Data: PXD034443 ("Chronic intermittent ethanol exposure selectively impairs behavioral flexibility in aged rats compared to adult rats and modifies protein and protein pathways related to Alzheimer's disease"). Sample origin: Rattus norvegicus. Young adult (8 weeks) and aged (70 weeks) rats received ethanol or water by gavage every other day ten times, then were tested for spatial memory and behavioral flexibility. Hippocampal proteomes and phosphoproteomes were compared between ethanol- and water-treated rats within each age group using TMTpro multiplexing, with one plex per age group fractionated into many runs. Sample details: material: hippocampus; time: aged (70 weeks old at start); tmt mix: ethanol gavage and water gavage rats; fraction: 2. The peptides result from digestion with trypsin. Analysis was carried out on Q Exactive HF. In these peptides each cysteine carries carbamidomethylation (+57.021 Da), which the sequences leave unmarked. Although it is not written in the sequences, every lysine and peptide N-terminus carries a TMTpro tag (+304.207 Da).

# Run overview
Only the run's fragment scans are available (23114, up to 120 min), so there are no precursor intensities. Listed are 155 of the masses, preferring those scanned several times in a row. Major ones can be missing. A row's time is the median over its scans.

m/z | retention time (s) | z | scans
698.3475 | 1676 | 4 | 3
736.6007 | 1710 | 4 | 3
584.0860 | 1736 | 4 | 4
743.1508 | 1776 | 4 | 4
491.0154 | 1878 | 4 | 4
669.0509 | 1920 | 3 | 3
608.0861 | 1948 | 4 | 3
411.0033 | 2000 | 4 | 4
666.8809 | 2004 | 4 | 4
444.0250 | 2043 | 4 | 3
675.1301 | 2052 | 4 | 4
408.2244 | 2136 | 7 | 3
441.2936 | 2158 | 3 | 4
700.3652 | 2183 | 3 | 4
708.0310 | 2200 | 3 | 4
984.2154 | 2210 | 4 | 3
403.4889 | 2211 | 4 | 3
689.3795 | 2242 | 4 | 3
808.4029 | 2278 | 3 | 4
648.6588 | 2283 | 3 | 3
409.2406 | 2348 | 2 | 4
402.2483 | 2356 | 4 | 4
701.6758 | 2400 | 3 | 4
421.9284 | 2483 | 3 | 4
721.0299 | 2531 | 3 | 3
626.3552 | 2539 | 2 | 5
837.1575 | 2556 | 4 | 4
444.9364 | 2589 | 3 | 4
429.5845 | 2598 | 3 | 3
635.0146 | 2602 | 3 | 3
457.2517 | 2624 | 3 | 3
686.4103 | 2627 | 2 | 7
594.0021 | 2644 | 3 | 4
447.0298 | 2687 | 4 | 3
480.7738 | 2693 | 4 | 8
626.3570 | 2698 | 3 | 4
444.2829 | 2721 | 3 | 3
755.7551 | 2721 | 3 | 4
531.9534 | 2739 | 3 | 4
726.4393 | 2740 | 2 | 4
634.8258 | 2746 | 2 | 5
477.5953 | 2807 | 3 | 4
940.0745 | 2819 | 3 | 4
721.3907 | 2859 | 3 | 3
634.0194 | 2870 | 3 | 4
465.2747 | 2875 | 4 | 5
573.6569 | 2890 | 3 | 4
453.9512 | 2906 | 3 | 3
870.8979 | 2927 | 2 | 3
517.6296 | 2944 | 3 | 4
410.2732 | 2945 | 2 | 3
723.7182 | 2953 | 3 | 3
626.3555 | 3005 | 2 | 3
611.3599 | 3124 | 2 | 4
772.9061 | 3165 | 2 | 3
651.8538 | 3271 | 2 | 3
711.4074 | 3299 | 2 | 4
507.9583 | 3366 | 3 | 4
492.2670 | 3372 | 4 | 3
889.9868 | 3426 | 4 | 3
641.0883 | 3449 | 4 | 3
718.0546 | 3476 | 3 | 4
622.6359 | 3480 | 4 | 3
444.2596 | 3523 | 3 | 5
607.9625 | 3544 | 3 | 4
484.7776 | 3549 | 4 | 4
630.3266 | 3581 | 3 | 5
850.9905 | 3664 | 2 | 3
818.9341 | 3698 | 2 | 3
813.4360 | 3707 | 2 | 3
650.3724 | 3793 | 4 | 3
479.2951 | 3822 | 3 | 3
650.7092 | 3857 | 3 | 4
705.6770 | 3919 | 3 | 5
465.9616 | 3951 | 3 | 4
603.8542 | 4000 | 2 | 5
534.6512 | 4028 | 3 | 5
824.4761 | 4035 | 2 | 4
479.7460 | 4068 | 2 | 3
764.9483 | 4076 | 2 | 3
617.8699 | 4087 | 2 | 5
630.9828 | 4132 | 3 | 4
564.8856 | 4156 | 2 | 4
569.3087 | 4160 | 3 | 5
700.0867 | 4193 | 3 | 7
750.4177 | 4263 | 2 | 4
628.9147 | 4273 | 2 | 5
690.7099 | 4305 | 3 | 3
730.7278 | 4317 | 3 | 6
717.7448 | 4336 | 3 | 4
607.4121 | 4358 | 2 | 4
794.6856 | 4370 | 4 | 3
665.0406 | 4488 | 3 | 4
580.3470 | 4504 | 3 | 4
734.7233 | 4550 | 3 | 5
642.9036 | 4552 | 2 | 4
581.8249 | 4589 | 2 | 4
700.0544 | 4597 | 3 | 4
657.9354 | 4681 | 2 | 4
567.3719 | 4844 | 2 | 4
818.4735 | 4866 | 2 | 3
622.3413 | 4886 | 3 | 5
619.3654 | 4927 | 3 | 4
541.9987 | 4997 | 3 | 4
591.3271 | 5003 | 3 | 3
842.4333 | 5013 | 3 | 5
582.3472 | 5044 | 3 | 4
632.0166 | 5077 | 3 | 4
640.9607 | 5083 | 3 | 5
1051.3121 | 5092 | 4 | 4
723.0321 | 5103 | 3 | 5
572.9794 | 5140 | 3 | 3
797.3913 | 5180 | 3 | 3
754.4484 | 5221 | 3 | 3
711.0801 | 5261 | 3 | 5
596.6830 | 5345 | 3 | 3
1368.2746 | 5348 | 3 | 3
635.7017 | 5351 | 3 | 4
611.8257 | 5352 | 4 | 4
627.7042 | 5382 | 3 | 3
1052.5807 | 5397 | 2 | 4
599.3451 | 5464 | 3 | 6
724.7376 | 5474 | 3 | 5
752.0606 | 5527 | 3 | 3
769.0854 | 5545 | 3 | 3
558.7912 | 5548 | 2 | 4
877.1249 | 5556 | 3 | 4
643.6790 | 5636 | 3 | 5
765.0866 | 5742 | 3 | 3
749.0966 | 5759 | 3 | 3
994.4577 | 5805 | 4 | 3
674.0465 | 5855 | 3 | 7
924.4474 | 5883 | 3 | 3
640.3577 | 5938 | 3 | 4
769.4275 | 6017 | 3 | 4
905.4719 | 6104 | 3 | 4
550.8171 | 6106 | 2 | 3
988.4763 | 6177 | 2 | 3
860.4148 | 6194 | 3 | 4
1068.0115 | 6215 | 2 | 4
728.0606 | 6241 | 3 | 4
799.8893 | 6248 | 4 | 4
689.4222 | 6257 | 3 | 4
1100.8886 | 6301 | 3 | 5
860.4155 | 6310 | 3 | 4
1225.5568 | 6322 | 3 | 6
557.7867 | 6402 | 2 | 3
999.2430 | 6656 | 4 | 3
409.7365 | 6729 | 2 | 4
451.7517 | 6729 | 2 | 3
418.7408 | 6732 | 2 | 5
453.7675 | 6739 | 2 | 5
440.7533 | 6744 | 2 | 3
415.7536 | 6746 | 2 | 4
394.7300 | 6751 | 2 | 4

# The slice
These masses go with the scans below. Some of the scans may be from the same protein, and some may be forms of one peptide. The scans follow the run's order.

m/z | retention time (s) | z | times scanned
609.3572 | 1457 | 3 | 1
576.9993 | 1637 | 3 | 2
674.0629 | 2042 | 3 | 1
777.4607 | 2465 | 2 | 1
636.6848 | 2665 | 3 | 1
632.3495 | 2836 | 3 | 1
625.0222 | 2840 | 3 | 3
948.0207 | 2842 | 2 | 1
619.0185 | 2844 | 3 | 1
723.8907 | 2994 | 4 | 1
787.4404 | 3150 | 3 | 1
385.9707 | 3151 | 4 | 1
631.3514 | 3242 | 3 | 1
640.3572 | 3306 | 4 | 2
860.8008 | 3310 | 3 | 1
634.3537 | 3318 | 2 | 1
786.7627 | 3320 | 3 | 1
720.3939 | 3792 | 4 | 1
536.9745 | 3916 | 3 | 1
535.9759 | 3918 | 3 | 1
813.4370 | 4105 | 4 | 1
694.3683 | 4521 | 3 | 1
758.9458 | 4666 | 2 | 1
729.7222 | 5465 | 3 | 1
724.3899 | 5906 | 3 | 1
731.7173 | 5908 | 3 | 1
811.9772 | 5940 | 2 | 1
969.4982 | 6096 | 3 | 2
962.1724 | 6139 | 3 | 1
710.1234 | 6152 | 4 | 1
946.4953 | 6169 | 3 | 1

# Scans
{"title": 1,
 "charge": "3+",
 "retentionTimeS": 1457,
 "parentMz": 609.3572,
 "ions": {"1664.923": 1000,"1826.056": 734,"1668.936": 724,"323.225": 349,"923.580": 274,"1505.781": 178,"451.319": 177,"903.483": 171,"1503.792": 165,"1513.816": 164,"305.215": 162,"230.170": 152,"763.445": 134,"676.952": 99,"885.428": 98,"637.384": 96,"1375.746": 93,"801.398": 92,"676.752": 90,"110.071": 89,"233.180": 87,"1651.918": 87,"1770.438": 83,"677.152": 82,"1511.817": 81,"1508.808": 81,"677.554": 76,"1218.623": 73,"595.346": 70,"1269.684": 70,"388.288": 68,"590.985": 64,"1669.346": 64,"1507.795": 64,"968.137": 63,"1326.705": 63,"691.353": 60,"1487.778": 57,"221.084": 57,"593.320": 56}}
Proposed sequence: KADHEADK - good
Protein: Rho-associated protein kinase 2 (Rock2, Q62868)
Peak identities:
m/z 110.07: imm(H)
m/z 305.22: tag ion
m/z 451.32: y1
m/z 595.35: b5++
m/z 637.38: y3
m/z 903.48: y5
m/z 923.58: b3
m/z 1375.75: b7
m/z 1826.06: precursor

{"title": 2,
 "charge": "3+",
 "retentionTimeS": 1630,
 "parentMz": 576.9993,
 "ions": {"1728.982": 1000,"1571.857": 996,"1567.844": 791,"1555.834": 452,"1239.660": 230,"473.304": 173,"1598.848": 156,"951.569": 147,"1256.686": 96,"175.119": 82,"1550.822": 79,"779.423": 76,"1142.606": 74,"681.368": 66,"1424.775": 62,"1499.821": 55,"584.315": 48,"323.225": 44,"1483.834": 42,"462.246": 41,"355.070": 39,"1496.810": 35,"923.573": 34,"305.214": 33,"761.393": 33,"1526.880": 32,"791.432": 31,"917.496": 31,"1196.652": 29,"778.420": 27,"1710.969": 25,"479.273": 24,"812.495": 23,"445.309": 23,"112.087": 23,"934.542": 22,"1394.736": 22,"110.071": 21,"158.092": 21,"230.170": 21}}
Proposed sequence: PAPPQRPPPPSGAR - good
Protein: Synaptojanin-1 (Synj1, Q62910)
Peak identities:
m/z 112.09: imm(R-NH3)
m/z 158.09: y1-NH3
m/z 175.12: y1
m/z 305.21: tag ion
m/z 445.31: a2
m/z 473.30: b2
m/z 479.27: int PPQR
m/z 584.32: y6
m/z 681.37: y7
m/z 761.39: y8-NH3
m/z 778.42: y8
m/z 917.50: y9-NH3
m/z 923.57: a6
m/z 934.54: b6-NH3
m/z 951.57: b6
m/z 1142.61: y11-NH3
m/z 1239.66: y12-NH3
m/z 1256.69: y12
m/z 1483.83: b12
m/z 1728.98: precursor

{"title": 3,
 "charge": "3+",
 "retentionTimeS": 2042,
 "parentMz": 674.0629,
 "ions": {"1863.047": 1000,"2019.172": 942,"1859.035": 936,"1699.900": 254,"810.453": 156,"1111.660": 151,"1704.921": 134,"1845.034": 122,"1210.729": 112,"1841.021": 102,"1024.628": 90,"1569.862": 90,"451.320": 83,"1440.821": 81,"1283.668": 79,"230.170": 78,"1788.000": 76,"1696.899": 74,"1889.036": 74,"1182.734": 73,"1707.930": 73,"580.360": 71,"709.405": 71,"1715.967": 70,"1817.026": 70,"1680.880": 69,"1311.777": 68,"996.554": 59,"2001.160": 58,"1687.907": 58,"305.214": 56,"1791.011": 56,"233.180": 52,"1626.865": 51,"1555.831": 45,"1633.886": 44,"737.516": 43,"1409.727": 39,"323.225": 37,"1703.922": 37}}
Proposed sequence: KGTESVTEEK - firm
Protein: Signal transducer and activator of transcription (Stat6, A0ABK0M257)
Peak identities:
m/z 305.21: tag ion
m/z 451.32: y1
m/z 580.36: y2
m/z 709.41: y3
m/z 737.52: b1
m/z 810.45: y4
m/z 996.55: y6
m/z 1024.63: b4
m/z 1111.66: b5
m/z 1182.73: a6
m/z 1210.73: b6
m/z 1283.67: y9
m/z 1311.78: b7
m/z 1440.82: b8
m/z 1569.86: b9

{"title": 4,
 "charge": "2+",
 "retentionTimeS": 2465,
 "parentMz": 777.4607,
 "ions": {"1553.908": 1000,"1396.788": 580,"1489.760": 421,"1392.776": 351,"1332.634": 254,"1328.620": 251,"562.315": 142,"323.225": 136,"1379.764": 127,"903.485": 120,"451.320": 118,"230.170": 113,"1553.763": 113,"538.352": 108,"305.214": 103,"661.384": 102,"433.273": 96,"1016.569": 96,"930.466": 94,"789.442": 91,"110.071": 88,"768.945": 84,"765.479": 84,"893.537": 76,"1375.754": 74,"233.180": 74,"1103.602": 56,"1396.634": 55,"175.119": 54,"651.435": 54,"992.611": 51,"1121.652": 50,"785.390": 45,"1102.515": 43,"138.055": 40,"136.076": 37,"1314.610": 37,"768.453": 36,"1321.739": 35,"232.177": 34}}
Proposed sequence: QEVQNLSK - firm
Protein: Dihydropyrimidinase-related protein 3 (Dpysl3, Q62952)
Peak identities:
m/z 305.21: tag ion
m/z 433.27: b1
m/z 451.32: y1
m/z 538.35: y2
m/z 562.32: b2
m/z 651.44: y3
m/z 661.38: b3
m/z 765.48: y4
m/z 768.45: precursor-H2O++
m/z 768.95: precursor-NH3++
m/z 789.44: b4
m/z 893.54: y5
m/z 903.49: b5
m/z 992.61: y6
m/z 1016.57: b6
m/z 1103.60: b7
m/z 1121.65: y7
m/z 1553.91: precursor

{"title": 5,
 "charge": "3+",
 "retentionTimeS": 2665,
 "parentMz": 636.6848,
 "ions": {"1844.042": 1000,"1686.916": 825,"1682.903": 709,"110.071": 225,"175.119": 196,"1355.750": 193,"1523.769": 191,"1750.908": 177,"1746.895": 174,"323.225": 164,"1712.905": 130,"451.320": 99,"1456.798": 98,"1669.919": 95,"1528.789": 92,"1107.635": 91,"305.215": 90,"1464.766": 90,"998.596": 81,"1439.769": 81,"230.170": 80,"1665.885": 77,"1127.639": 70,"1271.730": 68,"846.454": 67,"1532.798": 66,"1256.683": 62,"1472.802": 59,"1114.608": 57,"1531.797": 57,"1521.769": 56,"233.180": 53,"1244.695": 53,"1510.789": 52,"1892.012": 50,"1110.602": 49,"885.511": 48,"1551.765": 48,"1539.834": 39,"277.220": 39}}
Proposed sequence: M[+15.9949]TVEEIYKDR - good
Protein: Flotillin-1 (Flot1, Q9Z1E1)
Peak identities:
m/z 175.12: y1
m/z 305.22: tag ion
m/z 846.45: b5-CH4SO
m/z 885.51: y4
m/z 998.60: y5
m/z 1127.64: y6
m/z 1256.68: y7
m/z 1355.75: y8
m/z 1439.77: y9-NH3
m/z 1456.80: y9

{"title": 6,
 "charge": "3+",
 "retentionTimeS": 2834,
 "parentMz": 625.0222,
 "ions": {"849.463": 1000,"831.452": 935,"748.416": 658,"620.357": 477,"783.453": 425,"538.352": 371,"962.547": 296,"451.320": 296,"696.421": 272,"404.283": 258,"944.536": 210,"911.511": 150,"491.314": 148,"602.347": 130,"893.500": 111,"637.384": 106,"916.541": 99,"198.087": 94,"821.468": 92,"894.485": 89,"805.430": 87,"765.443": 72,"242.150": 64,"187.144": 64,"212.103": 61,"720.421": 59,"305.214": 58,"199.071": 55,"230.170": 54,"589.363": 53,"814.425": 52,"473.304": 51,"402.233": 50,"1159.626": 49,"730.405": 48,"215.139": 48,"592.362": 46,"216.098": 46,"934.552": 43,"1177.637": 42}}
Proposed sequence: VSEQTLQSASSK - firm
Protein: Synaptojanin-1 (Synj1, Q62910)
Peak identities:
m/z 187.14: int TL-CO
m/z 198.09: int QS-H2O
m/z 215.14: int TL
m/z 216.10: int QS
m/z 242.15: int LQ
m/z 305.21: tag ion
m/z 404.28: b1
m/z 451.32: y1
m/z 473.30: b2-H2O
m/z 491.31: b2
m/z 538.35: y2
m/z 592.36: a3
m/z 602.35: b3-H2O
m/z 620.36: b3
m/z 696.42: y4
m/z 720.42: a4
m/z 730.41: b4-H2O
m/z 748.42: b4
m/z 765.44: y5-H2O
m/z 783.45: y5
m/z 821.47: a5
m/z 831.45: b5-H2O
m/z 849.46: b5
m/z 893.50: y6-H2O
m/z 894.49: y6-NH3
m/z 911.51: y6
m/z 934.55: a6
m/z 944.54: b6-H2O
m/z 962.55: b6
m/z 1159.63: b8-H2O
m/z 1177.64: b8

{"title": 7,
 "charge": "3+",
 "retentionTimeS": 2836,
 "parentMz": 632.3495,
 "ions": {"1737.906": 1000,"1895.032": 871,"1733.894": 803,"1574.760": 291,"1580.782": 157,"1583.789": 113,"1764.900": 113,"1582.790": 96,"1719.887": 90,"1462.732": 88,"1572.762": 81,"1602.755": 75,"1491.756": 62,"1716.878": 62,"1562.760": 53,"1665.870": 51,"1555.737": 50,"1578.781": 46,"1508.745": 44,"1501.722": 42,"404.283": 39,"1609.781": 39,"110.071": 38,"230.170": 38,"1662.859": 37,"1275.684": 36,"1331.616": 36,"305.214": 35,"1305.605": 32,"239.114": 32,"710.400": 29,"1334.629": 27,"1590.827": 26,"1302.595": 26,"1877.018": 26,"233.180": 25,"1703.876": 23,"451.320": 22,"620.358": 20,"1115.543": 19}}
Proposed sequence: no confident match

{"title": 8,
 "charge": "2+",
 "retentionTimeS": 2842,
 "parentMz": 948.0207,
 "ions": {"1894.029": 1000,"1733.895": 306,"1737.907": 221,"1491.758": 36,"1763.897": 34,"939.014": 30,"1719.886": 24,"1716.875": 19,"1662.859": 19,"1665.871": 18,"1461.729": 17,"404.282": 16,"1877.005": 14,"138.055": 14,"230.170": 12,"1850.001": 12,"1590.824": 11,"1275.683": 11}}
Proposed sequence: VSEQTLQSASSK, carrying a sodium ion in place of a proton (+21.982 Da) at an undetermined site - tentative
Protein: Synaptojanin-1 (Synj1, Q62910), if the peptide is right
Peak identities:
m/z 404.28: b1
m/z 939.01: precursor-H2O++
m/z 1491.76: y11

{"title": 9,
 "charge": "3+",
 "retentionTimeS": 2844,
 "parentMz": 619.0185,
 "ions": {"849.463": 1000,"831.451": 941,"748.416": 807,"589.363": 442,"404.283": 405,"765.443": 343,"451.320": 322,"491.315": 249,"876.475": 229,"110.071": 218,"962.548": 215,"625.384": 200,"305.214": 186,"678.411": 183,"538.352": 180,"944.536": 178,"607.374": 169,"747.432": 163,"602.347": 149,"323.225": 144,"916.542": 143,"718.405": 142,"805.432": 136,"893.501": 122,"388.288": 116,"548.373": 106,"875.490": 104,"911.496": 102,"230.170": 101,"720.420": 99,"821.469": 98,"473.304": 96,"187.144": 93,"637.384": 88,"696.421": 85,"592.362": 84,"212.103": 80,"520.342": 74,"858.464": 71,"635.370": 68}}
Proposed sequence: unassigned

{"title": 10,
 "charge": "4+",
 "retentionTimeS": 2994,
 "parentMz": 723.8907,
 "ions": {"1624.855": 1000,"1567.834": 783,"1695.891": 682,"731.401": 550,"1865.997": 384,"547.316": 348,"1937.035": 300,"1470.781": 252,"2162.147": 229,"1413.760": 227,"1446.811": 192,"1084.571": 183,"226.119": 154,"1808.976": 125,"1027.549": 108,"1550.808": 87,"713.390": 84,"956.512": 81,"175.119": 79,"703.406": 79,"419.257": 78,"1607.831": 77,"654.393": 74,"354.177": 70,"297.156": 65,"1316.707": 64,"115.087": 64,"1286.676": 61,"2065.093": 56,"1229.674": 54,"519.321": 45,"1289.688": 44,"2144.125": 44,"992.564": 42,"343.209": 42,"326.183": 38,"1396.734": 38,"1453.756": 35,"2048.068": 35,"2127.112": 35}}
Proposed sequence: NQPSPQAGLAGPGPSGYGAARPTIPAR - firm
Protein: Synaptojanin-1 (Synj1, Q62910)
Peak identities:
m/z 175.12: y1
m/z 226.12: int QP
m/z 297.16: int PQA
m/z 326.18: y3-NH3
m/z 343.21: y3
m/z 354.18: int PQAG
m/z 419.26: b1
m/z 519.32: a2
m/z 547.32: b2
m/z 654.39: y6
m/z 703.41: a4
m/z 713.39: b4-H2O
m/z 731.40: b4
m/z 956.51: b6
m/z 992.56: y10-NH3
m/z 1027.55: b7
m/z 1084.57: b8
m/z 1229.67: y12
m/z 1316.71: y13
m/z 1396.73: y14-NH3
m/z 1413.76: y14
m/z 1453.76: y15-NH3
m/z 1470.78: y15
m/z 1550.81: y16-NH3
m/z 1567.83: y16
m/z 1607.83: y17-NH3
m/z 1624.86: y17
m/z 1695.89: y18
m/z 1808.98: y19
m/z 1866.00: y20
m/z 1937.04: y21
m/z 2048.07: y22-NH3
m/z 2065.09: y22
m/z 2144.13: y23-H2O
m/z 2162.15: y23

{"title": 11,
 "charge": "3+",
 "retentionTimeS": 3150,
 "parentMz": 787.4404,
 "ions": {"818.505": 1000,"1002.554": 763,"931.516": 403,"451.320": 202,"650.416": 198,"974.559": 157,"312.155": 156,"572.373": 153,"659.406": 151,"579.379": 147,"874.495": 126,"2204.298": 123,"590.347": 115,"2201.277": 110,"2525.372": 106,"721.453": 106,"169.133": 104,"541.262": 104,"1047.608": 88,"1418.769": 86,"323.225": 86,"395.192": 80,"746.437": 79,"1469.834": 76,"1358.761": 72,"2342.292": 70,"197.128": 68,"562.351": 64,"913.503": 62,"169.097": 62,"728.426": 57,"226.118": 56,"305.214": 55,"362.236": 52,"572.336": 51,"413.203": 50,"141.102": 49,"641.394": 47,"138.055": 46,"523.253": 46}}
Proposed sequence: GPLSSQGAPVDTQPAAQK - firm
Protein: Synaptojanin-1 (Synj1, Q62910)
Peak identities:
m/z 141.10: int AP-CO
m/z 169.10: int AP
m/z 169.13: int PV-CO
m/z 197.13: int PV
m/z 226.12: int QP
m/z 305.21: tag ion
m/z 312.16: int PVD
m/z 362.24: b1
m/z 413.20: int PVDT
m/z 451.32: y1
m/z 541.26: int PVDTQ
m/z 562.35: y2-NH3
m/z 572.37: b3
m/z 579.38: y2
m/z 641.39: b4-H2O
m/z 650.42: y3
m/z 659.41: b4
m/z 721.45: y4
m/z 728.43: b5-H2O
m/z 746.44: b5
m/z 818.51: y5
m/z 874.50: b6
m/z 913.50: b7-H2O
m/z 931.52: b7
m/z 974.56: a8
m/z 1002.55: b8
m/z 1047.61: y7
m/z 1358.76: y10

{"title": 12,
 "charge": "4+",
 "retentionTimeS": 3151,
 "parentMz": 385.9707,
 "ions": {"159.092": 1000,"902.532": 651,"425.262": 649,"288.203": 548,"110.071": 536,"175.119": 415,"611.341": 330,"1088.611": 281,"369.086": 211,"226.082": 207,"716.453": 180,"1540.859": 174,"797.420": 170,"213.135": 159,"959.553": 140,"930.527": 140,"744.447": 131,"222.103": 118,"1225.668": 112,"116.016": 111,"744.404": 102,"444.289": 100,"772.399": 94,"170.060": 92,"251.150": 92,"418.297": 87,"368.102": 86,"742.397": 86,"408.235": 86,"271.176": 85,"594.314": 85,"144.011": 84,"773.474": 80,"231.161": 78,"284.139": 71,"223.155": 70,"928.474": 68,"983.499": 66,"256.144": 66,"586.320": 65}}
Proposed sequence: RPWWWHLR - firm
Protein: Cystathionine beta-synthase (Cbs, P32232)
Peak identities:
m/z 110.07: imm(H)
m/z 159.09: imm(W)
m/z 175.12: y1
m/z 213.14: y3++
m/z 223.16: int HL-CO
m/z 231.16: b1++
m/z 251.15: int HL
m/z 256.14: int PW-CO
m/z 271.18: y2-NH3
m/z 284.14: int PW
m/z 288.20: y2
m/z 408.24: y3-NH3
m/z 425.26: y3
m/z 594.31: y4-NH3
m/z 611.34: y4
m/z 716.45: a3
m/z 744.45: b3
m/z 797.42: y5
m/z 902.53: a4
m/z 930.53: b4
m/z 983.50: y6
m/z 1540.86: precursor

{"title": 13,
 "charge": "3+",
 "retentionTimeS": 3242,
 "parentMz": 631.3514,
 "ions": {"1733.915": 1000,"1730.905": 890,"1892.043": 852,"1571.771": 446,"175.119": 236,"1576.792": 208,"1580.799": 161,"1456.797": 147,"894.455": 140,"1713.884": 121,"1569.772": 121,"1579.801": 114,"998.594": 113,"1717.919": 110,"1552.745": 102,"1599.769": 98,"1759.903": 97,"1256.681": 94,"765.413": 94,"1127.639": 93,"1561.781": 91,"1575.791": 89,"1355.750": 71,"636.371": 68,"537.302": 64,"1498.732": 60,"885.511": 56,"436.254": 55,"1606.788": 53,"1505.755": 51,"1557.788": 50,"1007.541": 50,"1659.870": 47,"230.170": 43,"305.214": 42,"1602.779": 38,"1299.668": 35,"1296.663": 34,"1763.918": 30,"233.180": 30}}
Compared with scan 5, this peptide measures about 16.00 Da lighter. Recurring here: scan 5's y1, y4, y5, y6, y7, y8 and y9.
Proposed sequence: MTVEEIYKDR - firm
Protein: Flotillin-1 (Flot1, Q9Z1E1)
Peak identities:
m/z 175.12: y1
m/z 305.21: tag ion
m/z 436.25: b1
m/z 537.30: b2
m/z 636.37: b3
m/z 765.41: b4
m/z 885.51: y4
m/z 894.46: b5
m/z 998.59: y5
m/z 1007.54: b6
m/z 1127.64: y6
m/z 1256.68: y7
m/z 1355.75: y8
m/z 1456.80: y9
m/z 1717.92: b9
m/z 1892.04: precursor

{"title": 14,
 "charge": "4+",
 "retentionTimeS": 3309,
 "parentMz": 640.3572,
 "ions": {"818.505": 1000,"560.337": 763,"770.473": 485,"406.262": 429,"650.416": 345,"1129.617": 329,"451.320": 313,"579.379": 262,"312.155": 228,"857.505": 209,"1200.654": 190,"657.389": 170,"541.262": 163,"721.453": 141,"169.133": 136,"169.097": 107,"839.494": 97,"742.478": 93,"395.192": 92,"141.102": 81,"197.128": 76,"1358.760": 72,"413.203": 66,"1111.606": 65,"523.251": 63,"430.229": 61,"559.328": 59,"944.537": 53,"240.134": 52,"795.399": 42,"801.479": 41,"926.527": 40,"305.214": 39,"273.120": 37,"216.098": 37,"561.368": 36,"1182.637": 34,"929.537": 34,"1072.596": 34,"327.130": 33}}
Relative to scan 11, the neutral mass is about 198.10 Da heavier. Recurring here: that scan's y1, y2, y3, y4, y5 and y10. Shifted by that mass: that scan's b1 to 560.34 (b3 here), b3 to 770.47 (b5 here), b4 to 857.51 (b6 here), b5 to 944.54 (b7 here), b6 to 1072.60 (b8 here).
Proposed sequence: TPGPLSSQGAPVDTQPAAQK - firm
Protein: Synaptojanin-1 (Synj1, Q62910)
Peak identities:
m/z 141.10: int AP-CO
m/z 169.10: int AP
m/z 169.13: int PV-CO
m/z 197.13: int PV
m/z 216.10: int SQ
m/z 240.13: int PAA
m/z 273.12: int SQG
m/z 305.21: tag ion
m/z 312.16: int PVD
m/z 406.26: b1
m/z 413.20: int PVDT
m/z 451.32: y1
m/z 541.26: int PVDTQ
m/z 560.34: b3
m/z 561.37: y2-H2O
m/z 579.38: y2
m/z 650.42: y3
m/z 657.39: b4
m/z 721.45: y4
m/z 742.48: a5
m/z 770.47: b5
m/z 801.48: y5-NH3
m/z 818.51: y5
m/z 839.49: b6-H2O
m/z 857.51: b6
m/z 926.53: b7-H2O
m/z 929.54: y6-NH3
m/z 944.54: b7
m/z 1072.60: b8
m/z 1111.61: b9-H2O
m/z 1129.62: b9
m/z 1182.64: b10-H2O
m/z 1200.65: b10
m/z 1358.76: y10

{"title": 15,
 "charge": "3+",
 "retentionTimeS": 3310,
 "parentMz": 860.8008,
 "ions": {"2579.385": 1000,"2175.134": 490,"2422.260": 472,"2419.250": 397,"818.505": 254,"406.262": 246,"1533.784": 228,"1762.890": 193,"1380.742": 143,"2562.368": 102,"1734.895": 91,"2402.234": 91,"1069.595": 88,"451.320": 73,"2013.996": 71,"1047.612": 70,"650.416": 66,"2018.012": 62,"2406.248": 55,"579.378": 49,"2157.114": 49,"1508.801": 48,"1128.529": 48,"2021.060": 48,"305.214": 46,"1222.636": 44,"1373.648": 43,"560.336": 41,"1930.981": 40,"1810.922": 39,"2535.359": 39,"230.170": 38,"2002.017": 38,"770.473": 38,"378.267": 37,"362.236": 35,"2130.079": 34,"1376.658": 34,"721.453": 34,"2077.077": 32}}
Relative to scan 14, the neutral mass is about 21.98 Da heavier. The peaks in common include scan 14's b1, b3, b5, y1, y2, y3, y4 and y5. Moved by the same mass: that scan's y10 to 1380.74.
Proposed sequence: TPGPLSSQGAPVDTQPAAQK and a sodium ion in place of a proton (+21.982 Da), position not fixed by the fragments - good
Protein: Synaptojanin-1 (Synj1, Q62910)
Peak identities:
m/z 305.21: tag ion
m/z 378.27: a1
m/z 406.26: b1
m/z 451.32: y1
m/z 560.34: b3
m/z 579.38: y2
m/z 650.42: y3
m/z 721.45: y4
m/z 770.47: b5
m/z 818.51: y5
m/z 1047.61: y7
m/z 1380.74: y10
m/z 1508.80: y12
m/z 1533.78: b13
m/z 1734.90: a15
m/z 1762.89: b15
m/z 1810.92: y15
m/z 1930.98: b17
m/z 2002.02: b18
m/z 2021.06: y17
m/z 2130.08: b19
m/z 2157.11: y19-H2O
m/z 2175.13: y19

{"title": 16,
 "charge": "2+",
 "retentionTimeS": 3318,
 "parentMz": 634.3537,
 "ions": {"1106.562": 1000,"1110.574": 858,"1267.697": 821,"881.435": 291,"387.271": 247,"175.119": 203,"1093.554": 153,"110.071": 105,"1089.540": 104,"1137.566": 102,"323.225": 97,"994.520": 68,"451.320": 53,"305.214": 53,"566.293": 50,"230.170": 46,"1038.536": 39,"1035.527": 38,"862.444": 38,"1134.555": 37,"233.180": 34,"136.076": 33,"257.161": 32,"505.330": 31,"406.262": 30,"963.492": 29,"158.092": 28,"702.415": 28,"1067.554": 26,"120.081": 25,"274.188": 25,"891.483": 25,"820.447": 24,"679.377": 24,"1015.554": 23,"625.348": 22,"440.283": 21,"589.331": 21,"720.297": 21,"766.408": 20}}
Proposed sequence: TCLSDIVR - firm
Protein: Dual E2 ubiquitin-conjugating enzyme/E3 ubiquitin-protein ligase BIRC6 (Birc6, A0A0G2JZ53)
Peak identities:
m/z 158.09: y1-NH3
m/z 175.12: y1
m/z 257.16: y2-NH3
m/z 274.19: y2
m/z 305.21: tag ion
m/z 387.27: y3
m/z 406.26: b1
m/z 566.29: b2
m/z 589.33: y5
m/z 625.35: precursor-H2O++
m/z 679.38: b3
m/z 702.42: y6
m/z 766.41: b4
m/z 862.44: y7
m/z 881.44: b5
m/z 994.52: b6
m/z 1267.70: precursor

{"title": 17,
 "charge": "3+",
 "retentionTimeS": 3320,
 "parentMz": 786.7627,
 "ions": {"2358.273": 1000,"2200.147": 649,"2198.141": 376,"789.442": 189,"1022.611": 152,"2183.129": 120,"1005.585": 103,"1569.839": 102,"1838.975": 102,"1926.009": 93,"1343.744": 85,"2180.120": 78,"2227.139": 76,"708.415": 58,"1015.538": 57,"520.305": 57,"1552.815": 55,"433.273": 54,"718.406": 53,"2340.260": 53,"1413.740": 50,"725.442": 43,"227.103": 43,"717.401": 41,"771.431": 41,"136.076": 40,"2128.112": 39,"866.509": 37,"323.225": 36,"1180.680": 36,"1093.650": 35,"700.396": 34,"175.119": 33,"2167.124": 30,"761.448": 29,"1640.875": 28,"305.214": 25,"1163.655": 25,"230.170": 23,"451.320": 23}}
Proposed sequence: QSPTAPEYSAPSLPIRPSR - firm
Protein: Synaptojanin-1 (Synj1, Q62910)
Peak identities:
m/z 136.08: imm(Y)
m/z 175.12: y1
m/z 305.21: tag ion
m/z 433.27: b1
m/z 520.31: b2
m/z 700.40: b4-H2O
m/z 708.42: y6-NH3
m/z 718.41: b4
m/z 725.44: y6
m/z 761.45: a5
m/z 771.43: b5-H2O
m/z 789.44: b5
m/z 1005.59: y9-NH3
m/z 1015.54: b7
m/z 1022.61: y9
m/z 1093.65: y10
m/z 1163.66: y11-NH3
m/z 1180.68: y11
m/z 1343.74: y12
m/z 1552.82: y14-NH3
m/z 1569.84: y14
m/z 1640.88: y15
m/z 1838.98: y17
m/z 1926.01: y18
m/z 2167.12: b18-NH3
m/z 2358.27: precursor

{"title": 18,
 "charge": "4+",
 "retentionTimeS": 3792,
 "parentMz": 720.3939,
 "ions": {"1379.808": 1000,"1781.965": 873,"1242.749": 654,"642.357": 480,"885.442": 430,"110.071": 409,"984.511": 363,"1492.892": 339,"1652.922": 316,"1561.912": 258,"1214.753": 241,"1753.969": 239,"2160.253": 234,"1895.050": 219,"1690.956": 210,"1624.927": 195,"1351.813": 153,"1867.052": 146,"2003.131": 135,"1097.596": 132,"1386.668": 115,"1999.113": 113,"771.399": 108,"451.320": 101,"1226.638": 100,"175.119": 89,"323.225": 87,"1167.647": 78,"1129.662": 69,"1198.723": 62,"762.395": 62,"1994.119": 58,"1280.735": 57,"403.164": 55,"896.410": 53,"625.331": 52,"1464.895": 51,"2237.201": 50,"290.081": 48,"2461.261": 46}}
Proposed sequence: IANATRPTIHLCEIVNEPQLER - firm
Protein: Dual E2 ubiquitin-conjugating enzyme/E3 ubiquitin-protein ligase BIRC6 (Birc6, A0A0G2JZ53)
Peak identities:
m/z 110.07: imm(H)
m/z 175.12: y1
m/z 290.08: int CE
m/z 403.16: int LCE
m/z 625.33: y5-NH3
m/z 642.36: y5
m/z 771.40: y6
m/z 885.44: y7
m/z 984.51: y8
m/z 1097.60: y9
m/z 1129.66: b8
m/z 1214.75: a9
m/z 1226.64: y10
m/z 1242.75: b9
m/z 1351.81: a10
m/z 1379.81: b10
m/z 1386.67: y11
m/z 1464.90: a11
m/z 1492.89: b11
m/z 1624.93: a12
m/z 1652.92: b12
m/z 1753.97: a13
m/z 1781.97: b13
m/z 1867.05: a14
m/z 1895.05: b14
m/z 1994.12: b15
m/z 2237.20: b17
m/z 2461.26: y21

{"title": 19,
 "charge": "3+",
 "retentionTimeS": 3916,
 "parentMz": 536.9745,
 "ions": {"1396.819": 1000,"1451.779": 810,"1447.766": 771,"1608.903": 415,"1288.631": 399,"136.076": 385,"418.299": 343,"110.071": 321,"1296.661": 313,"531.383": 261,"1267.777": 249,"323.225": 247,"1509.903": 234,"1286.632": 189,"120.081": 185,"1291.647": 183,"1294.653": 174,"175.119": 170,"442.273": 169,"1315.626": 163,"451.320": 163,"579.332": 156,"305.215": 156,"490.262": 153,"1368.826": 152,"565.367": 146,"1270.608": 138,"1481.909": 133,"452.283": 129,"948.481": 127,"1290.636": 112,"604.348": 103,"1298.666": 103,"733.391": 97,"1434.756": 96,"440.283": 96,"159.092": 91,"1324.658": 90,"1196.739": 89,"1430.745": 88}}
Proposed sequence: LLQ[+0.9840]SGAELSVER via the M+2 peak - speculative or LLQSGAELSVER via the M+3 peak - speculative
The extra dalton could be deamidation or an isotope peak.
Protein: Dymeclin (Dym, B4F766), if the peptide is right
Peak identities, taking the likeliest candidate:
m/z 175.12: y1
m/z 305.22: tag ion
m/z 418.30: b1
m/z 490.26: y4
m/z 531.38: b2

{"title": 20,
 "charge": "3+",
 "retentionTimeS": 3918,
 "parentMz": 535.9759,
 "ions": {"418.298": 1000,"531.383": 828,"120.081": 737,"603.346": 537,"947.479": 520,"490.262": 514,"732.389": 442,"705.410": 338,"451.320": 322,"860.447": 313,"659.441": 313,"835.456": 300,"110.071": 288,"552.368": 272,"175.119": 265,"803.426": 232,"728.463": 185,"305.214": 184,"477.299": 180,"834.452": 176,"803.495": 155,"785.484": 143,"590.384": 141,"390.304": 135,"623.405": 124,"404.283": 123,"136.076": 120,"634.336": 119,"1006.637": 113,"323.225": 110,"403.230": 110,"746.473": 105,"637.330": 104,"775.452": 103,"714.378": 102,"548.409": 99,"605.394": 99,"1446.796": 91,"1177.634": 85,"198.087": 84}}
Proposed sequence: LLQSGAELSVER - firm
Protein: Dymeclin (Dym, B4F766)
Peak identities:
m/z 175.12: y1
m/z 305.21: tag ion
m/z 390.30: a1
m/z 403.23: y3
m/z 418.30: b1
m/z 490.26: y4
m/z 531.38: b2
m/z 603.35: y5
m/z 659.44: b3
m/z 714.38: y6-H2O
m/z 728.46: b4-H2O
m/z 732.39: y6
m/z 746.47: b4
m/z 785.48: b5-H2O
m/z 803.43: y7
m/z 803.50: b5
m/z 860.45: y8
m/z 947.48: y9

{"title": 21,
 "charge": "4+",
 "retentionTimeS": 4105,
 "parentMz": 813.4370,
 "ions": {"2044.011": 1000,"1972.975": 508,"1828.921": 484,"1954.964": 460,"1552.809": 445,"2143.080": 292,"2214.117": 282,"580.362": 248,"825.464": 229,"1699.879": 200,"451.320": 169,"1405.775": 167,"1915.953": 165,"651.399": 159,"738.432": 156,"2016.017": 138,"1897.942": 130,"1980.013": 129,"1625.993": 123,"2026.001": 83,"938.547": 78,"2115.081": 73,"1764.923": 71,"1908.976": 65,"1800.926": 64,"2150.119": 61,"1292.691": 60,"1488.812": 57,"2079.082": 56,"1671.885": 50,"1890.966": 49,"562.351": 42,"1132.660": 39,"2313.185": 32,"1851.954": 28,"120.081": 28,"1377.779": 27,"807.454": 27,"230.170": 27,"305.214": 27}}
Proposed sequence: HKEECLM[+15.9949]FESGAVAVLSSAEK - firm
Protein: Synaptojanin-1 (Synj1, Q62910)
Peak identities:
m/z 120.08: imm(F)
m/z 305.21: tag ion
m/z 451.32: y1
m/z 562.35: y2-H2O
m/z 580.36: y2
m/z 651.40: y3
m/z 738.43: y4
m/z 807.45: y5-H2O
m/z 825.46: y5
m/z 938.55: y6
m/z 1132.66: b4
m/z 1292.69: b5
m/z 1377.78: a6
m/z 1405.78: b6
m/z 1488.81: b7-CH4SO
m/z 1552.81: b7
m/z 1671.89: a8
m/z 1699.88: b8
m/z 1764.92: b9-CH4SO
m/z 1800.93: a9
m/z 1828.92: b9
m/z 1851.95: b10-CH4SO
m/z 1897.94: b10-H2O
m/z 1908.98: b11-CH4SO
m/z 1915.95: b10
m/z 1954.96: b11-H2O
m/z 1972.98: b11
m/z 1980.01: b12-CH4SO
m/z 2016.02: a12
m/z 2026.00: b12-H2O
m/z 2044.01: b12
m/z 2079.08: b13-CH4SO
m/z 2115.08: a13
m/z 2143.08: b13
m/z 2150.12: b14-CH4SO
m/z 2214.12: b14
m/z 2313.19: b15

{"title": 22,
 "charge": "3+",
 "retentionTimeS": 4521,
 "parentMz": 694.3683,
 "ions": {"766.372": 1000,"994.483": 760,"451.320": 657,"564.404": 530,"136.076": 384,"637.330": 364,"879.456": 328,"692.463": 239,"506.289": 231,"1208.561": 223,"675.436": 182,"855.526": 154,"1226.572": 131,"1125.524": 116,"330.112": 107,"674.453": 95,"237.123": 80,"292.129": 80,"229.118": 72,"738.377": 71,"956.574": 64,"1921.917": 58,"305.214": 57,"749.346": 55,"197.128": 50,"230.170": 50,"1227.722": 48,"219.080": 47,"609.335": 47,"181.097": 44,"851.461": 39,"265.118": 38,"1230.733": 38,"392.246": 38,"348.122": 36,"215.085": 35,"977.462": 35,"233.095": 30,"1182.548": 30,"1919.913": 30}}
Proposed sequence: SNMEIDMTYQLK - firm
Protein: Rho-associated protein kinase 2 (Rock2, Q62868)
Peak identities:
m/z 136.08: imm(Y)
m/z 215.09: int MT-H2O
m/z 229.12: int ID
m/z 233.10: int MT
m/z 237.12: int TY-CO
m/z 265.12: int TY
m/z 292.13: int YQ
m/z 305.21: tag ion
m/z 330.11: int DMT-H2O
m/z 348.12: int DMT
m/z 392.25: b1
m/z 451.32: y1
m/z 506.29: b2
m/z 564.40: y2
m/z 609.34: a3
m/z 637.33: b3
m/z 674.45: y3-H2O
m/z 675.44: y3-NH3
m/z 692.46: y3
m/z 738.38: a4
m/z 749.35: b4-NH3
m/z 766.37: b4
m/z 851.46: a5
m/z 855.53: y4
m/z 879.46: b5
m/z 956.57: y5
m/z 977.46: b6-NH3
m/z 994.48: b6
m/z 1125.52: b7
m/z 1208.56: b8-H2O
m/z 1226.57: b8

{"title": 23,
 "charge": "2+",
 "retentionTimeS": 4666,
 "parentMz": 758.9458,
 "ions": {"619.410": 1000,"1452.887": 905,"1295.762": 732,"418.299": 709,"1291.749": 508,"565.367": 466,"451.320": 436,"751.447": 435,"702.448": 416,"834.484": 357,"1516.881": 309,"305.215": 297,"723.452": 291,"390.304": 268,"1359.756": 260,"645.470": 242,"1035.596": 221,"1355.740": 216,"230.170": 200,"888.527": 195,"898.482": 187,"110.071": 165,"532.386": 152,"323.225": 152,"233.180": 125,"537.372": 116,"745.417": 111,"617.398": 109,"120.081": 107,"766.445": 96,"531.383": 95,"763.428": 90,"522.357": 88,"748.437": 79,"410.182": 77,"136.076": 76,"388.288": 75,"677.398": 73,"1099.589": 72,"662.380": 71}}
Proposed sequence: LFWM[+15.9949]PAK - firm
Protein: Sodium-driven chloride bicarbonate exchanger (Slc4a10, Q80ZA5)
Peak identities:
m/z 120.08: imm(F)
m/z 305.22: tag ion
m/z 390.30: a1
m/z 418.30: b1
m/z 451.32: y1
m/z 522.36: y2
m/z 537.37: a2
m/z 565.37: b2
m/z 619.41: y3
m/z 702.45: y4-CH4SO
m/z 723.45: a3
m/z 748.44: y4-H2O
m/z 751.45: b3
m/z 766.45: y4
m/z 834.48: b4-CH4SO
m/z 888.53: y5-CH4SO
m/z 898.48: b4
m/z 1035.60: y6-CH4SO
m/z 1099.59: y6
m/z 1516.88: precursor

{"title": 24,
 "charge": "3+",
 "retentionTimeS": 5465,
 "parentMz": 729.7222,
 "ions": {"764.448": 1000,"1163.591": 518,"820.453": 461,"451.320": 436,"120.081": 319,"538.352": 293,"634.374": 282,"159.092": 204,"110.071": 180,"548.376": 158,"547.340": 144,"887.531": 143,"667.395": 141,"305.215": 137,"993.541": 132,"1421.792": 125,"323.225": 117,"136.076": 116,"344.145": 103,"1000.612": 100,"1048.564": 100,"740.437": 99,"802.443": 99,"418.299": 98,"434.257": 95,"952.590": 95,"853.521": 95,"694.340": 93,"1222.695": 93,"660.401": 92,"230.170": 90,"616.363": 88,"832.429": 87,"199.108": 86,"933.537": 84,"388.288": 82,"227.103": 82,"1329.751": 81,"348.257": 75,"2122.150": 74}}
Proposed sequence: ELSWLDDLM[+15.9949]PESK - firm
Protein: Sodium-driven chloride bicarbonate exchanger (Slc4a10, Q80ZA5) (or a close relative)
Peak identities:
m/z 159.09: imm(W)
m/z 199.11: int PE-CO
m/z 227.10: int PE
m/z 305.22: tag ion
m/z 344.15: int LDD
m/z 434.26: b1
m/z 451.32: y1
m/z 538.35: y2
m/z 547.34: b2
m/z 616.36: b3-H2O
m/z 634.37: b3
m/z 667.40: y3
m/z 764.45: y4
m/z 802.44: b4-H2O
m/z 820.45: b4
m/z 933.54: b5
m/z 1048.56: b6
m/z 1163.59: b7

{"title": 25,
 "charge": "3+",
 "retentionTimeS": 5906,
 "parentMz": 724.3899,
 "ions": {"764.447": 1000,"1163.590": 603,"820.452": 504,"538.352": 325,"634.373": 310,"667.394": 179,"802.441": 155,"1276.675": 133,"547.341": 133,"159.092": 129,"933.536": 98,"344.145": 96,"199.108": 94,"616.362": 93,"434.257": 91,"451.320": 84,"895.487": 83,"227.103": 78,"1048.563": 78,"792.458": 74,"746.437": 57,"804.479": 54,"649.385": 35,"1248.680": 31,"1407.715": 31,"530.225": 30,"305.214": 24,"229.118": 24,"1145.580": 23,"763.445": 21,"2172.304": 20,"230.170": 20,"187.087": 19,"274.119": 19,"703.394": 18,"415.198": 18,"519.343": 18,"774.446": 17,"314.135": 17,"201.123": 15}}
Compared with scan 24, the neutral mass is about 16.00 Da lighter. Shared peaks include scan 24's b4, b5, b6, b7, y1, y2, y3 and y4.
Proposed sequence: ELSWLDDLMPESK - firm
Protein: Sodium-driven chloride bicarbonate exchanger (Slc4a10, Q80ZA5) (or a close relative)
Peak identities:
m/z 159.09: imm(W)
m/z 199.11: int PE-CO
m/z 201.12: int LS
m/z 227.10: int PE
m/z 229.12: int LD
m/z 274.12: int SW
m/z 305.21: tag ion
m/z 314.14: int PES
m/z 344.15: int LDD
m/z 415.20: int WLD
m/z 434.26: b1
m/z 451.32: y1
m/z 519.34: a2
m/z 530.23: int WLDD
m/z 538.35: y2
m/z 547.34: b2
m/z 616.36: b3-H2O
m/z 634.37: b3
m/z 649.39: y3-H2O
m/z 667.39: y3
m/z 746.44: y4-H2O
m/z 764.45: y4
m/z 792.46: a4
m/z 802.44: b4-H2O
m/z 820.45: b4
m/z 895.49: y5
m/z 933.54: b5
m/z 1048.56: b6
m/z 1145.58: b7-H2O
m/z 1163.59: b7
m/z 1248.68: a8
m/z 1276.68: b8
m/z 1407.72: b9

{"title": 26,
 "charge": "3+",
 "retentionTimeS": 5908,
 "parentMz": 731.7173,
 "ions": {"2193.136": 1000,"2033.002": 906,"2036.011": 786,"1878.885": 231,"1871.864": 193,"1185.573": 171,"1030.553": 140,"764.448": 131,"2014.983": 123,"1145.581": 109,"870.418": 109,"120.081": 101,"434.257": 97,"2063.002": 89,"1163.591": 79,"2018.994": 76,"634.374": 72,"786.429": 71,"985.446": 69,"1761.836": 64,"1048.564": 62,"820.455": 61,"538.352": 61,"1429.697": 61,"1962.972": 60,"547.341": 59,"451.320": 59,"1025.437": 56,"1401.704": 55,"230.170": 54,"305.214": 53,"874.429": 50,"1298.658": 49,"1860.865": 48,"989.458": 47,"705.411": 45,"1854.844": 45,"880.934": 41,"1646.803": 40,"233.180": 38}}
Against scan 25, this peptide measures about 21.98 Da heavier. The peaks in common include scan 25's b1, b2, b3, b4, b6, y1, y2 and y4. Shifted by that mass: that scan's b7 to 1185.57, b8 to 1298.66, b9 to 1429.70.
Proposed sequence: ELSWLDDLMPESK with a sodium ion in place of a proton (+21.982 Da); the site is not settled - good
Protein: Sodium-driven chloride bicarbonate exchanger (Slc4a10, Q80ZA5) (or a close relative)
Peak identities:
m/z 305.21: tag ion
m/z 434.26: b1
m/z 451.32: y1
m/z 538.35: y2
m/z 547.34: b2
m/z 634.37: b3
m/z 764.45: y4
m/z 820.46: b4
m/z 1030.55: b6-H2O
m/z 1048.56: b6
m/z 1145.58: y7
m/z 1185.57: b7
m/z 1298.66: b8
m/z 1401.70: a9
m/z 1429.70: b9
m/z 1646.80: y11
m/z 2193.14: precursor

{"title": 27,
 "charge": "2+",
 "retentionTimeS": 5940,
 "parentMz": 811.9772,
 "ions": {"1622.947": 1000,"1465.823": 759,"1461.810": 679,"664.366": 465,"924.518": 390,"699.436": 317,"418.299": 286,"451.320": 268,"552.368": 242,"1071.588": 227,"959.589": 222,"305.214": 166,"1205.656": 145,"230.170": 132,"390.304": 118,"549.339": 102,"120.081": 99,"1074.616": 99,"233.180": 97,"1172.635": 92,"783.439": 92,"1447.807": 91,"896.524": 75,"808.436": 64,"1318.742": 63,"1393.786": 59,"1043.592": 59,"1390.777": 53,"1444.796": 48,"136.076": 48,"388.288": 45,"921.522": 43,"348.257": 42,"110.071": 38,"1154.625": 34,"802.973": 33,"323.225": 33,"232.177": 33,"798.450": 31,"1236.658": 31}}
Proposed sequence: LMDFLFTK - firm
Protein: Sodium-driven chloride bicarbonate exchanger (Slc4a10, Q80ZA5)
Peak identities:
m/z 120.08: imm(F)
m/z 305.21: tag ion
m/z 390.30: a1
m/z 418.30: b1
m/z 451.32: y1
m/z 549.34: b2
m/z 552.37: y2
m/z 664.37: b3
m/z 699.44: y3
m/z 802.97: precursor-H2O++
m/z 896.52: a5
m/z 924.52: b5
m/z 959.59: y5
m/z 1043.59: a6
m/z 1071.59: b6
m/z 1074.62: y6
m/z 1154.63: b7-H2O
m/z 1172.64: b7
m/z 1205.66: y7
m/z 1622.95: precursor

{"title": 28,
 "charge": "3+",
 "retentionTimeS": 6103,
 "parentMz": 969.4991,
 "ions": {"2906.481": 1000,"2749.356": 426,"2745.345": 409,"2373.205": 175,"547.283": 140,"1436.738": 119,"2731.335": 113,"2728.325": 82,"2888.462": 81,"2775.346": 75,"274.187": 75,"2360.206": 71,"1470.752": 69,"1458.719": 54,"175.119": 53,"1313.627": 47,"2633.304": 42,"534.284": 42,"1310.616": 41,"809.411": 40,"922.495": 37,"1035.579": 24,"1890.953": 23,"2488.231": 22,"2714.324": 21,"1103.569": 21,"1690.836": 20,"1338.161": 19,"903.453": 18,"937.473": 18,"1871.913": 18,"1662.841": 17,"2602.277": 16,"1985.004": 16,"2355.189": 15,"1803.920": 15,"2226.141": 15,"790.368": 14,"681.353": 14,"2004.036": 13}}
Proposed sequence: NDFQLIGIQDGYLSLLQDSGEVR and a sodium ion in place of a proton (+21.982 Da), position not fixed by the fragments - good
Protein: Eukaryotic translation initiation factor 5A-1 (Eif5a, Q3T1J1)
Peak identities:
m/z 175.12: y1
m/z 274.19: y2
m/z 534.28: b2
m/z 547.28: y5
m/z 681.35: b3
m/z 790.37: y7
m/z 809.41: b4
m/z 903.45: y8
m/z 922.50: b5
m/z 1035.58: b6
m/z 1103.57: y10
m/z 1436.74: y13
m/z 1470.75: b10
m/z 1662.84: a12
m/z 1690.84: b12
m/z 1803.92: b13
m/z 1871.91: y17
m/z 1890.95: b14
m/z 1985.00: y18
m/z 2004.04: b15
m/z 2226.14: y20
m/z 2355.19: y21-H2O
m/z 2360.21: b18
m/z 2373.21: y21
m/z 2488.23: y22
m/z 2633.30: b21
m/z 2906.48: precursor

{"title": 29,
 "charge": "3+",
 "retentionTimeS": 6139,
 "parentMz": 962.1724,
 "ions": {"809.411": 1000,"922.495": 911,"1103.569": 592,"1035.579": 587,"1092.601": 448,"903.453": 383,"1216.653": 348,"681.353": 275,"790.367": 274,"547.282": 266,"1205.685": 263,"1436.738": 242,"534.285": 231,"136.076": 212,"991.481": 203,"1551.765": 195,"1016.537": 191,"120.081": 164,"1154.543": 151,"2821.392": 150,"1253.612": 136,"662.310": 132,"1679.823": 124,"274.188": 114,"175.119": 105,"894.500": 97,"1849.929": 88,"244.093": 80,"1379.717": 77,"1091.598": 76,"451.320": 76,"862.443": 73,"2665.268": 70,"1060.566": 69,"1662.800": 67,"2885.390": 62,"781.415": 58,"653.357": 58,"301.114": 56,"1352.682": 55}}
Compared with scan 28, this peptide measures about 21.98 Da lighter. Recurring here: scan 28's b6, y1, y2, y5, y7, y8, y10 and y13. Moved by the same mass: that scan's y17 to 1849.93.
Proposed sequence: NDFQLIGIQDGYLSLLQDSGEVR - firm
Protein: Eukaryotic translation initiation factor 5A-1 (Eif5a, Q3T1J1)
Peak identities:
m/z 120.08: imm(F)
m/z 136.08: imm(Y)
m/z 175.12: y1
m/z 244.09: int QD
m/z 274.19: y2
m/z 301.11: int QDG
m/z 534.29: b2
m/z 547.28: y5
m/z 653.36: a3
m/z 662.31: y6
m/z 681.35: b3
m/z 781.42: a4
m/z 790.37: y7
m/z 809.41: b4
m/z 894.50: a5
m/z 903.45: y8
m/z 922.50: b5
m/z 1016.54: y9
m/z 1035.58: b6
m/z 1092.60: b7
m/z 1103.57: y10
m/z 1205.69: b8
m/z 1216.65: y11
m/z 1379.72: y12
m/z 1436.74: y13
m/z 1551.77: y14
m/z 1662.80: y15-NH3
m/z 1679.82: y15
m/z 1849.93: y17

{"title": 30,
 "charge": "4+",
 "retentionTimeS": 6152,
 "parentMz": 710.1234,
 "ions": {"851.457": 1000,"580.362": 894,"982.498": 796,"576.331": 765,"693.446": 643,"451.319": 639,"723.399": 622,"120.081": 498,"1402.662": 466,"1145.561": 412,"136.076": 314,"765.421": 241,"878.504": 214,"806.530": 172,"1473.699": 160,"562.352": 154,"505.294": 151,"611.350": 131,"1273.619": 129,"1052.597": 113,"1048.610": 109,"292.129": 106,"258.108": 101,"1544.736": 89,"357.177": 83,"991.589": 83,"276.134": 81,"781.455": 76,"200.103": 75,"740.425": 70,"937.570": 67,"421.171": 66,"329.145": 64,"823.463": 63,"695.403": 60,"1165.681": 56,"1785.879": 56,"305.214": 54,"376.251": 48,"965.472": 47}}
Proposed sequence: AEAFQMYQEAAQLDMLLEK - firm
Protein: Flotillin-1 (Flot1, Q9Z1E1)
Peak identities:
m/z 120.08: imm(F)
m/z 136.08: imm(Y)
m/z 200.10: int AQ
m/z 258.11: int QE
m/z 276.13: int FQ
m/z 292.13: int YQ
m/z 305.21: tag ion
m/z 329.15: int QEA
m/z 357.18: int QLD
m/z 376.25: b1
m/z 421.17: int YQE
m/z 451.32: y1
m/z 505.29: b2
m/z 562.35: y2-H2O
m/z 576.33: b3
m/z 580.36: y2
m/z 693.45: y3
m/z 695.40: a4
m/z 723.40: b4
m/z 806.53: y4
m/z 823.46: a5
m/z 851.46: b5
m/z 937.57: y5
m/z 965.47: b6-NH3
m/z 982.50: b6
m/z 1052.60: y6
m/z 1145.56: b7
m/z 1165.68: y7
m/z 1273.62: b8
m/z 1402.66: b9
m/z 1473.70: b10
m/z 1544.74: b11
m/z 1785.88: b13
Further peaks fit a co-eluting peptide: FGANAILGVSLAVCK (3+, m/z 710.09): y2 611.35, b5 765.42, y4 781.46, b6 878.50, b7 991.59, b8 1048.61

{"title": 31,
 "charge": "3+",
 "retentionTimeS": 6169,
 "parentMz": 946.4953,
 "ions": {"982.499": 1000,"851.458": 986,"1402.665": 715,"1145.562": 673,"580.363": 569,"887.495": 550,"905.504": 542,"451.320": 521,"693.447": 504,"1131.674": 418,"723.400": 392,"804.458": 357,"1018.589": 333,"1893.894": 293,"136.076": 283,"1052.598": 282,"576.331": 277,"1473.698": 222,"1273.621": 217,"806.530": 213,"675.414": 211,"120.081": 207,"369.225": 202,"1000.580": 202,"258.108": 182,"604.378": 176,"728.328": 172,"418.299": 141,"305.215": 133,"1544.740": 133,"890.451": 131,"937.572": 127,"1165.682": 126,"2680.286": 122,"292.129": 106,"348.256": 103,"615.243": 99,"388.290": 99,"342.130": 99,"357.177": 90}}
Same neutral mass as scan 30, at another charge and at about the same time. Recurring here: scan 30's b11, y1, y2, y3, y4, y5, y6 and y7.
Proposed sequence: AEAFQMYQEAAQLDMLLEK - firm
Protein: Flotillin-1 (Flot1, Q9Z1E1)
Peak identities:
m/z 120.08: imm(F)
m/z 136.08: imm(Y)
m/z 258.11: int QE
m/z 292.13: int YQ
m/z 305.22: tag ion
m/z 348.26: a1
m/z 357.18: int QLD
m/z 451.32: y1
m/z 576.33: b3
m/z 580.36: y2
m/z 693.45: y3
m/z 723.40: b4
m/z 806.53: y4
m/z 851.46: b5
m/z 937.57: y5
m/z 982.50: b6
m/z 1052.60: y6
m/z 1145.56: b7
m/z 1165.68: y7
m/z 1273.62: b8
m/z 1402.67: b9
m/z 1473.70: b10
m/z 1544.74: b11

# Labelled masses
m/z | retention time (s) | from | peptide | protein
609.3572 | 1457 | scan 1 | KADHEADK | Rock2
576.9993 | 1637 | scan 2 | PAPPQRPPPPSGAR | Synj1
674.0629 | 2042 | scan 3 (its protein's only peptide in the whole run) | KGTESVTEEK | Stat6 (rests on one peptide)
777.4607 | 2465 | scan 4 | QEVQNLSK | Dpysl3
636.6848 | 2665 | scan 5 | M[+15.9949]TVEEIYKDR | Flot1
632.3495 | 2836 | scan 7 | unknown | -
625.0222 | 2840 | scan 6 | VSEQTLQSASSK | Synj1
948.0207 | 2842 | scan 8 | VSEQTLQSASSK plus a sodium ion in place of a proton (+21.982 Da), site not determined (only a guess) | Synj1, if the peptide is right
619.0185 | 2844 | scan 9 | unknown | -
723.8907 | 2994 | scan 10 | NQPSPQAGLAGPGPSGYGAARPTIPAR | Synj1
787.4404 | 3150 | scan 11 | GPLSSQGAPVDTQPAAQK | Synj1
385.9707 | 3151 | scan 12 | RPWWWHLR | Cbs
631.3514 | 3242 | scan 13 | MTVEEIYKDR | Flot1
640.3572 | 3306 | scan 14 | TPGPLSSQGAPVDTQPAAQK | Synj1
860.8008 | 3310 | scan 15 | TPGPLSSQGAPVDTQPAAQK with a sodium ion in place of a proton (+21.982 Da); the site is not settled | Synj1
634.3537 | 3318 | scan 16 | TCLSDIVR | Birc6
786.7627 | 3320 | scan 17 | QSPTAPEYSAPSLPIRPSR | Synj1
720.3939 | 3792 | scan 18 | IANATRPTIHLCEIVNEPQLER | Birc6
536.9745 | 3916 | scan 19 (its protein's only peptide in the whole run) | LLQ[+0.9840]SGAELSVER via the M+2 peak (only a guess) | Dym, if the peptide is right (rests on one peptide)
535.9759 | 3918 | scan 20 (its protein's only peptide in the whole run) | LLQSGAELSVER | Dym (rests on one peptide)
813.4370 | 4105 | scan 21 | HKEECLM[+15.9949]FESGAVAVLSSAEK | Synj1
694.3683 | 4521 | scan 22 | SNMEIDMTYQLK | Rock2
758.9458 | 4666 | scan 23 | LFWM[+15.9949]PAK | Slc4a10
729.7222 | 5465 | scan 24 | ELSWLDDLM[+15.9949]PESK | Slc4a10 (or a close relative)
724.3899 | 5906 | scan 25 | ELSWLDDLMPESK | Slc4a10 (or a close relative)
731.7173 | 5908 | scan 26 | ELSWLDDLMPESK plus a sodium ion in place of a proton (+21.982 Da), site not determined | Slc4a10 (or a close relative)
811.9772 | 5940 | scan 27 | LMDFLFTK | Slc4a10
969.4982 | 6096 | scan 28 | NDFQLIGIQDGYLSLLQDSGEVR with a sodium ion in place of a proton (+21.982 Da) (unlocalised) | Eif5a
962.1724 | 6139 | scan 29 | NDFQLIGIQDGYLSLLQDSGEVR | Eif5a
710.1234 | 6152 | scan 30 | AEAFQMYQEAAQLDMLLEK | Flot1
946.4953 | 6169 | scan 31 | AEAFQMYQEAAQLDMLLEK | Flot1

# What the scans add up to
- Scans 1 and 22: 2 peptides of Rho-associated protein kinase 2 (Rock2, Q62868). These scans cover residues 518-525 and 684-695 of its 1388 residues.
- Scans 2, 6, 10, 11, 14, 15, 17 and 21: 7 peptides of Synaptojanin-1 (Synj1, Q62910). These scans cover residues 26-46, 504-515, 1052-1070, 1075-1094, 1117-1130 and 1172-1198 of its 1574 residues. Scan 8 may belong here too.
- Scans 5, 13, 30 and 31: 2 peptides of Flotillin-1 (Flot1, Q9Z1E1). These scans cover residues 115-124 and 342-360 of its 428 residues.
- Scans 16 and 18: 2 peptides of Dual E2 ubiquitin-conjugating enzyme/E3 ubiquitin-protein ligase BIRC6 (Birc6, A0A0G2JZ53). These scans cover residues 1457-1464 and 2451-2472 of its 4949 residues.
- Scans 23, 24, 25, 26 and 27: 3 peptides of Sodium-driven chloride bicarbonate exchanger (Slc4a10, Q80ZA5). These scans cover residues 960-966, 1021-1028 and 1030-1042 of its 1117 residues. 1 of the peptides could also come from a close relative.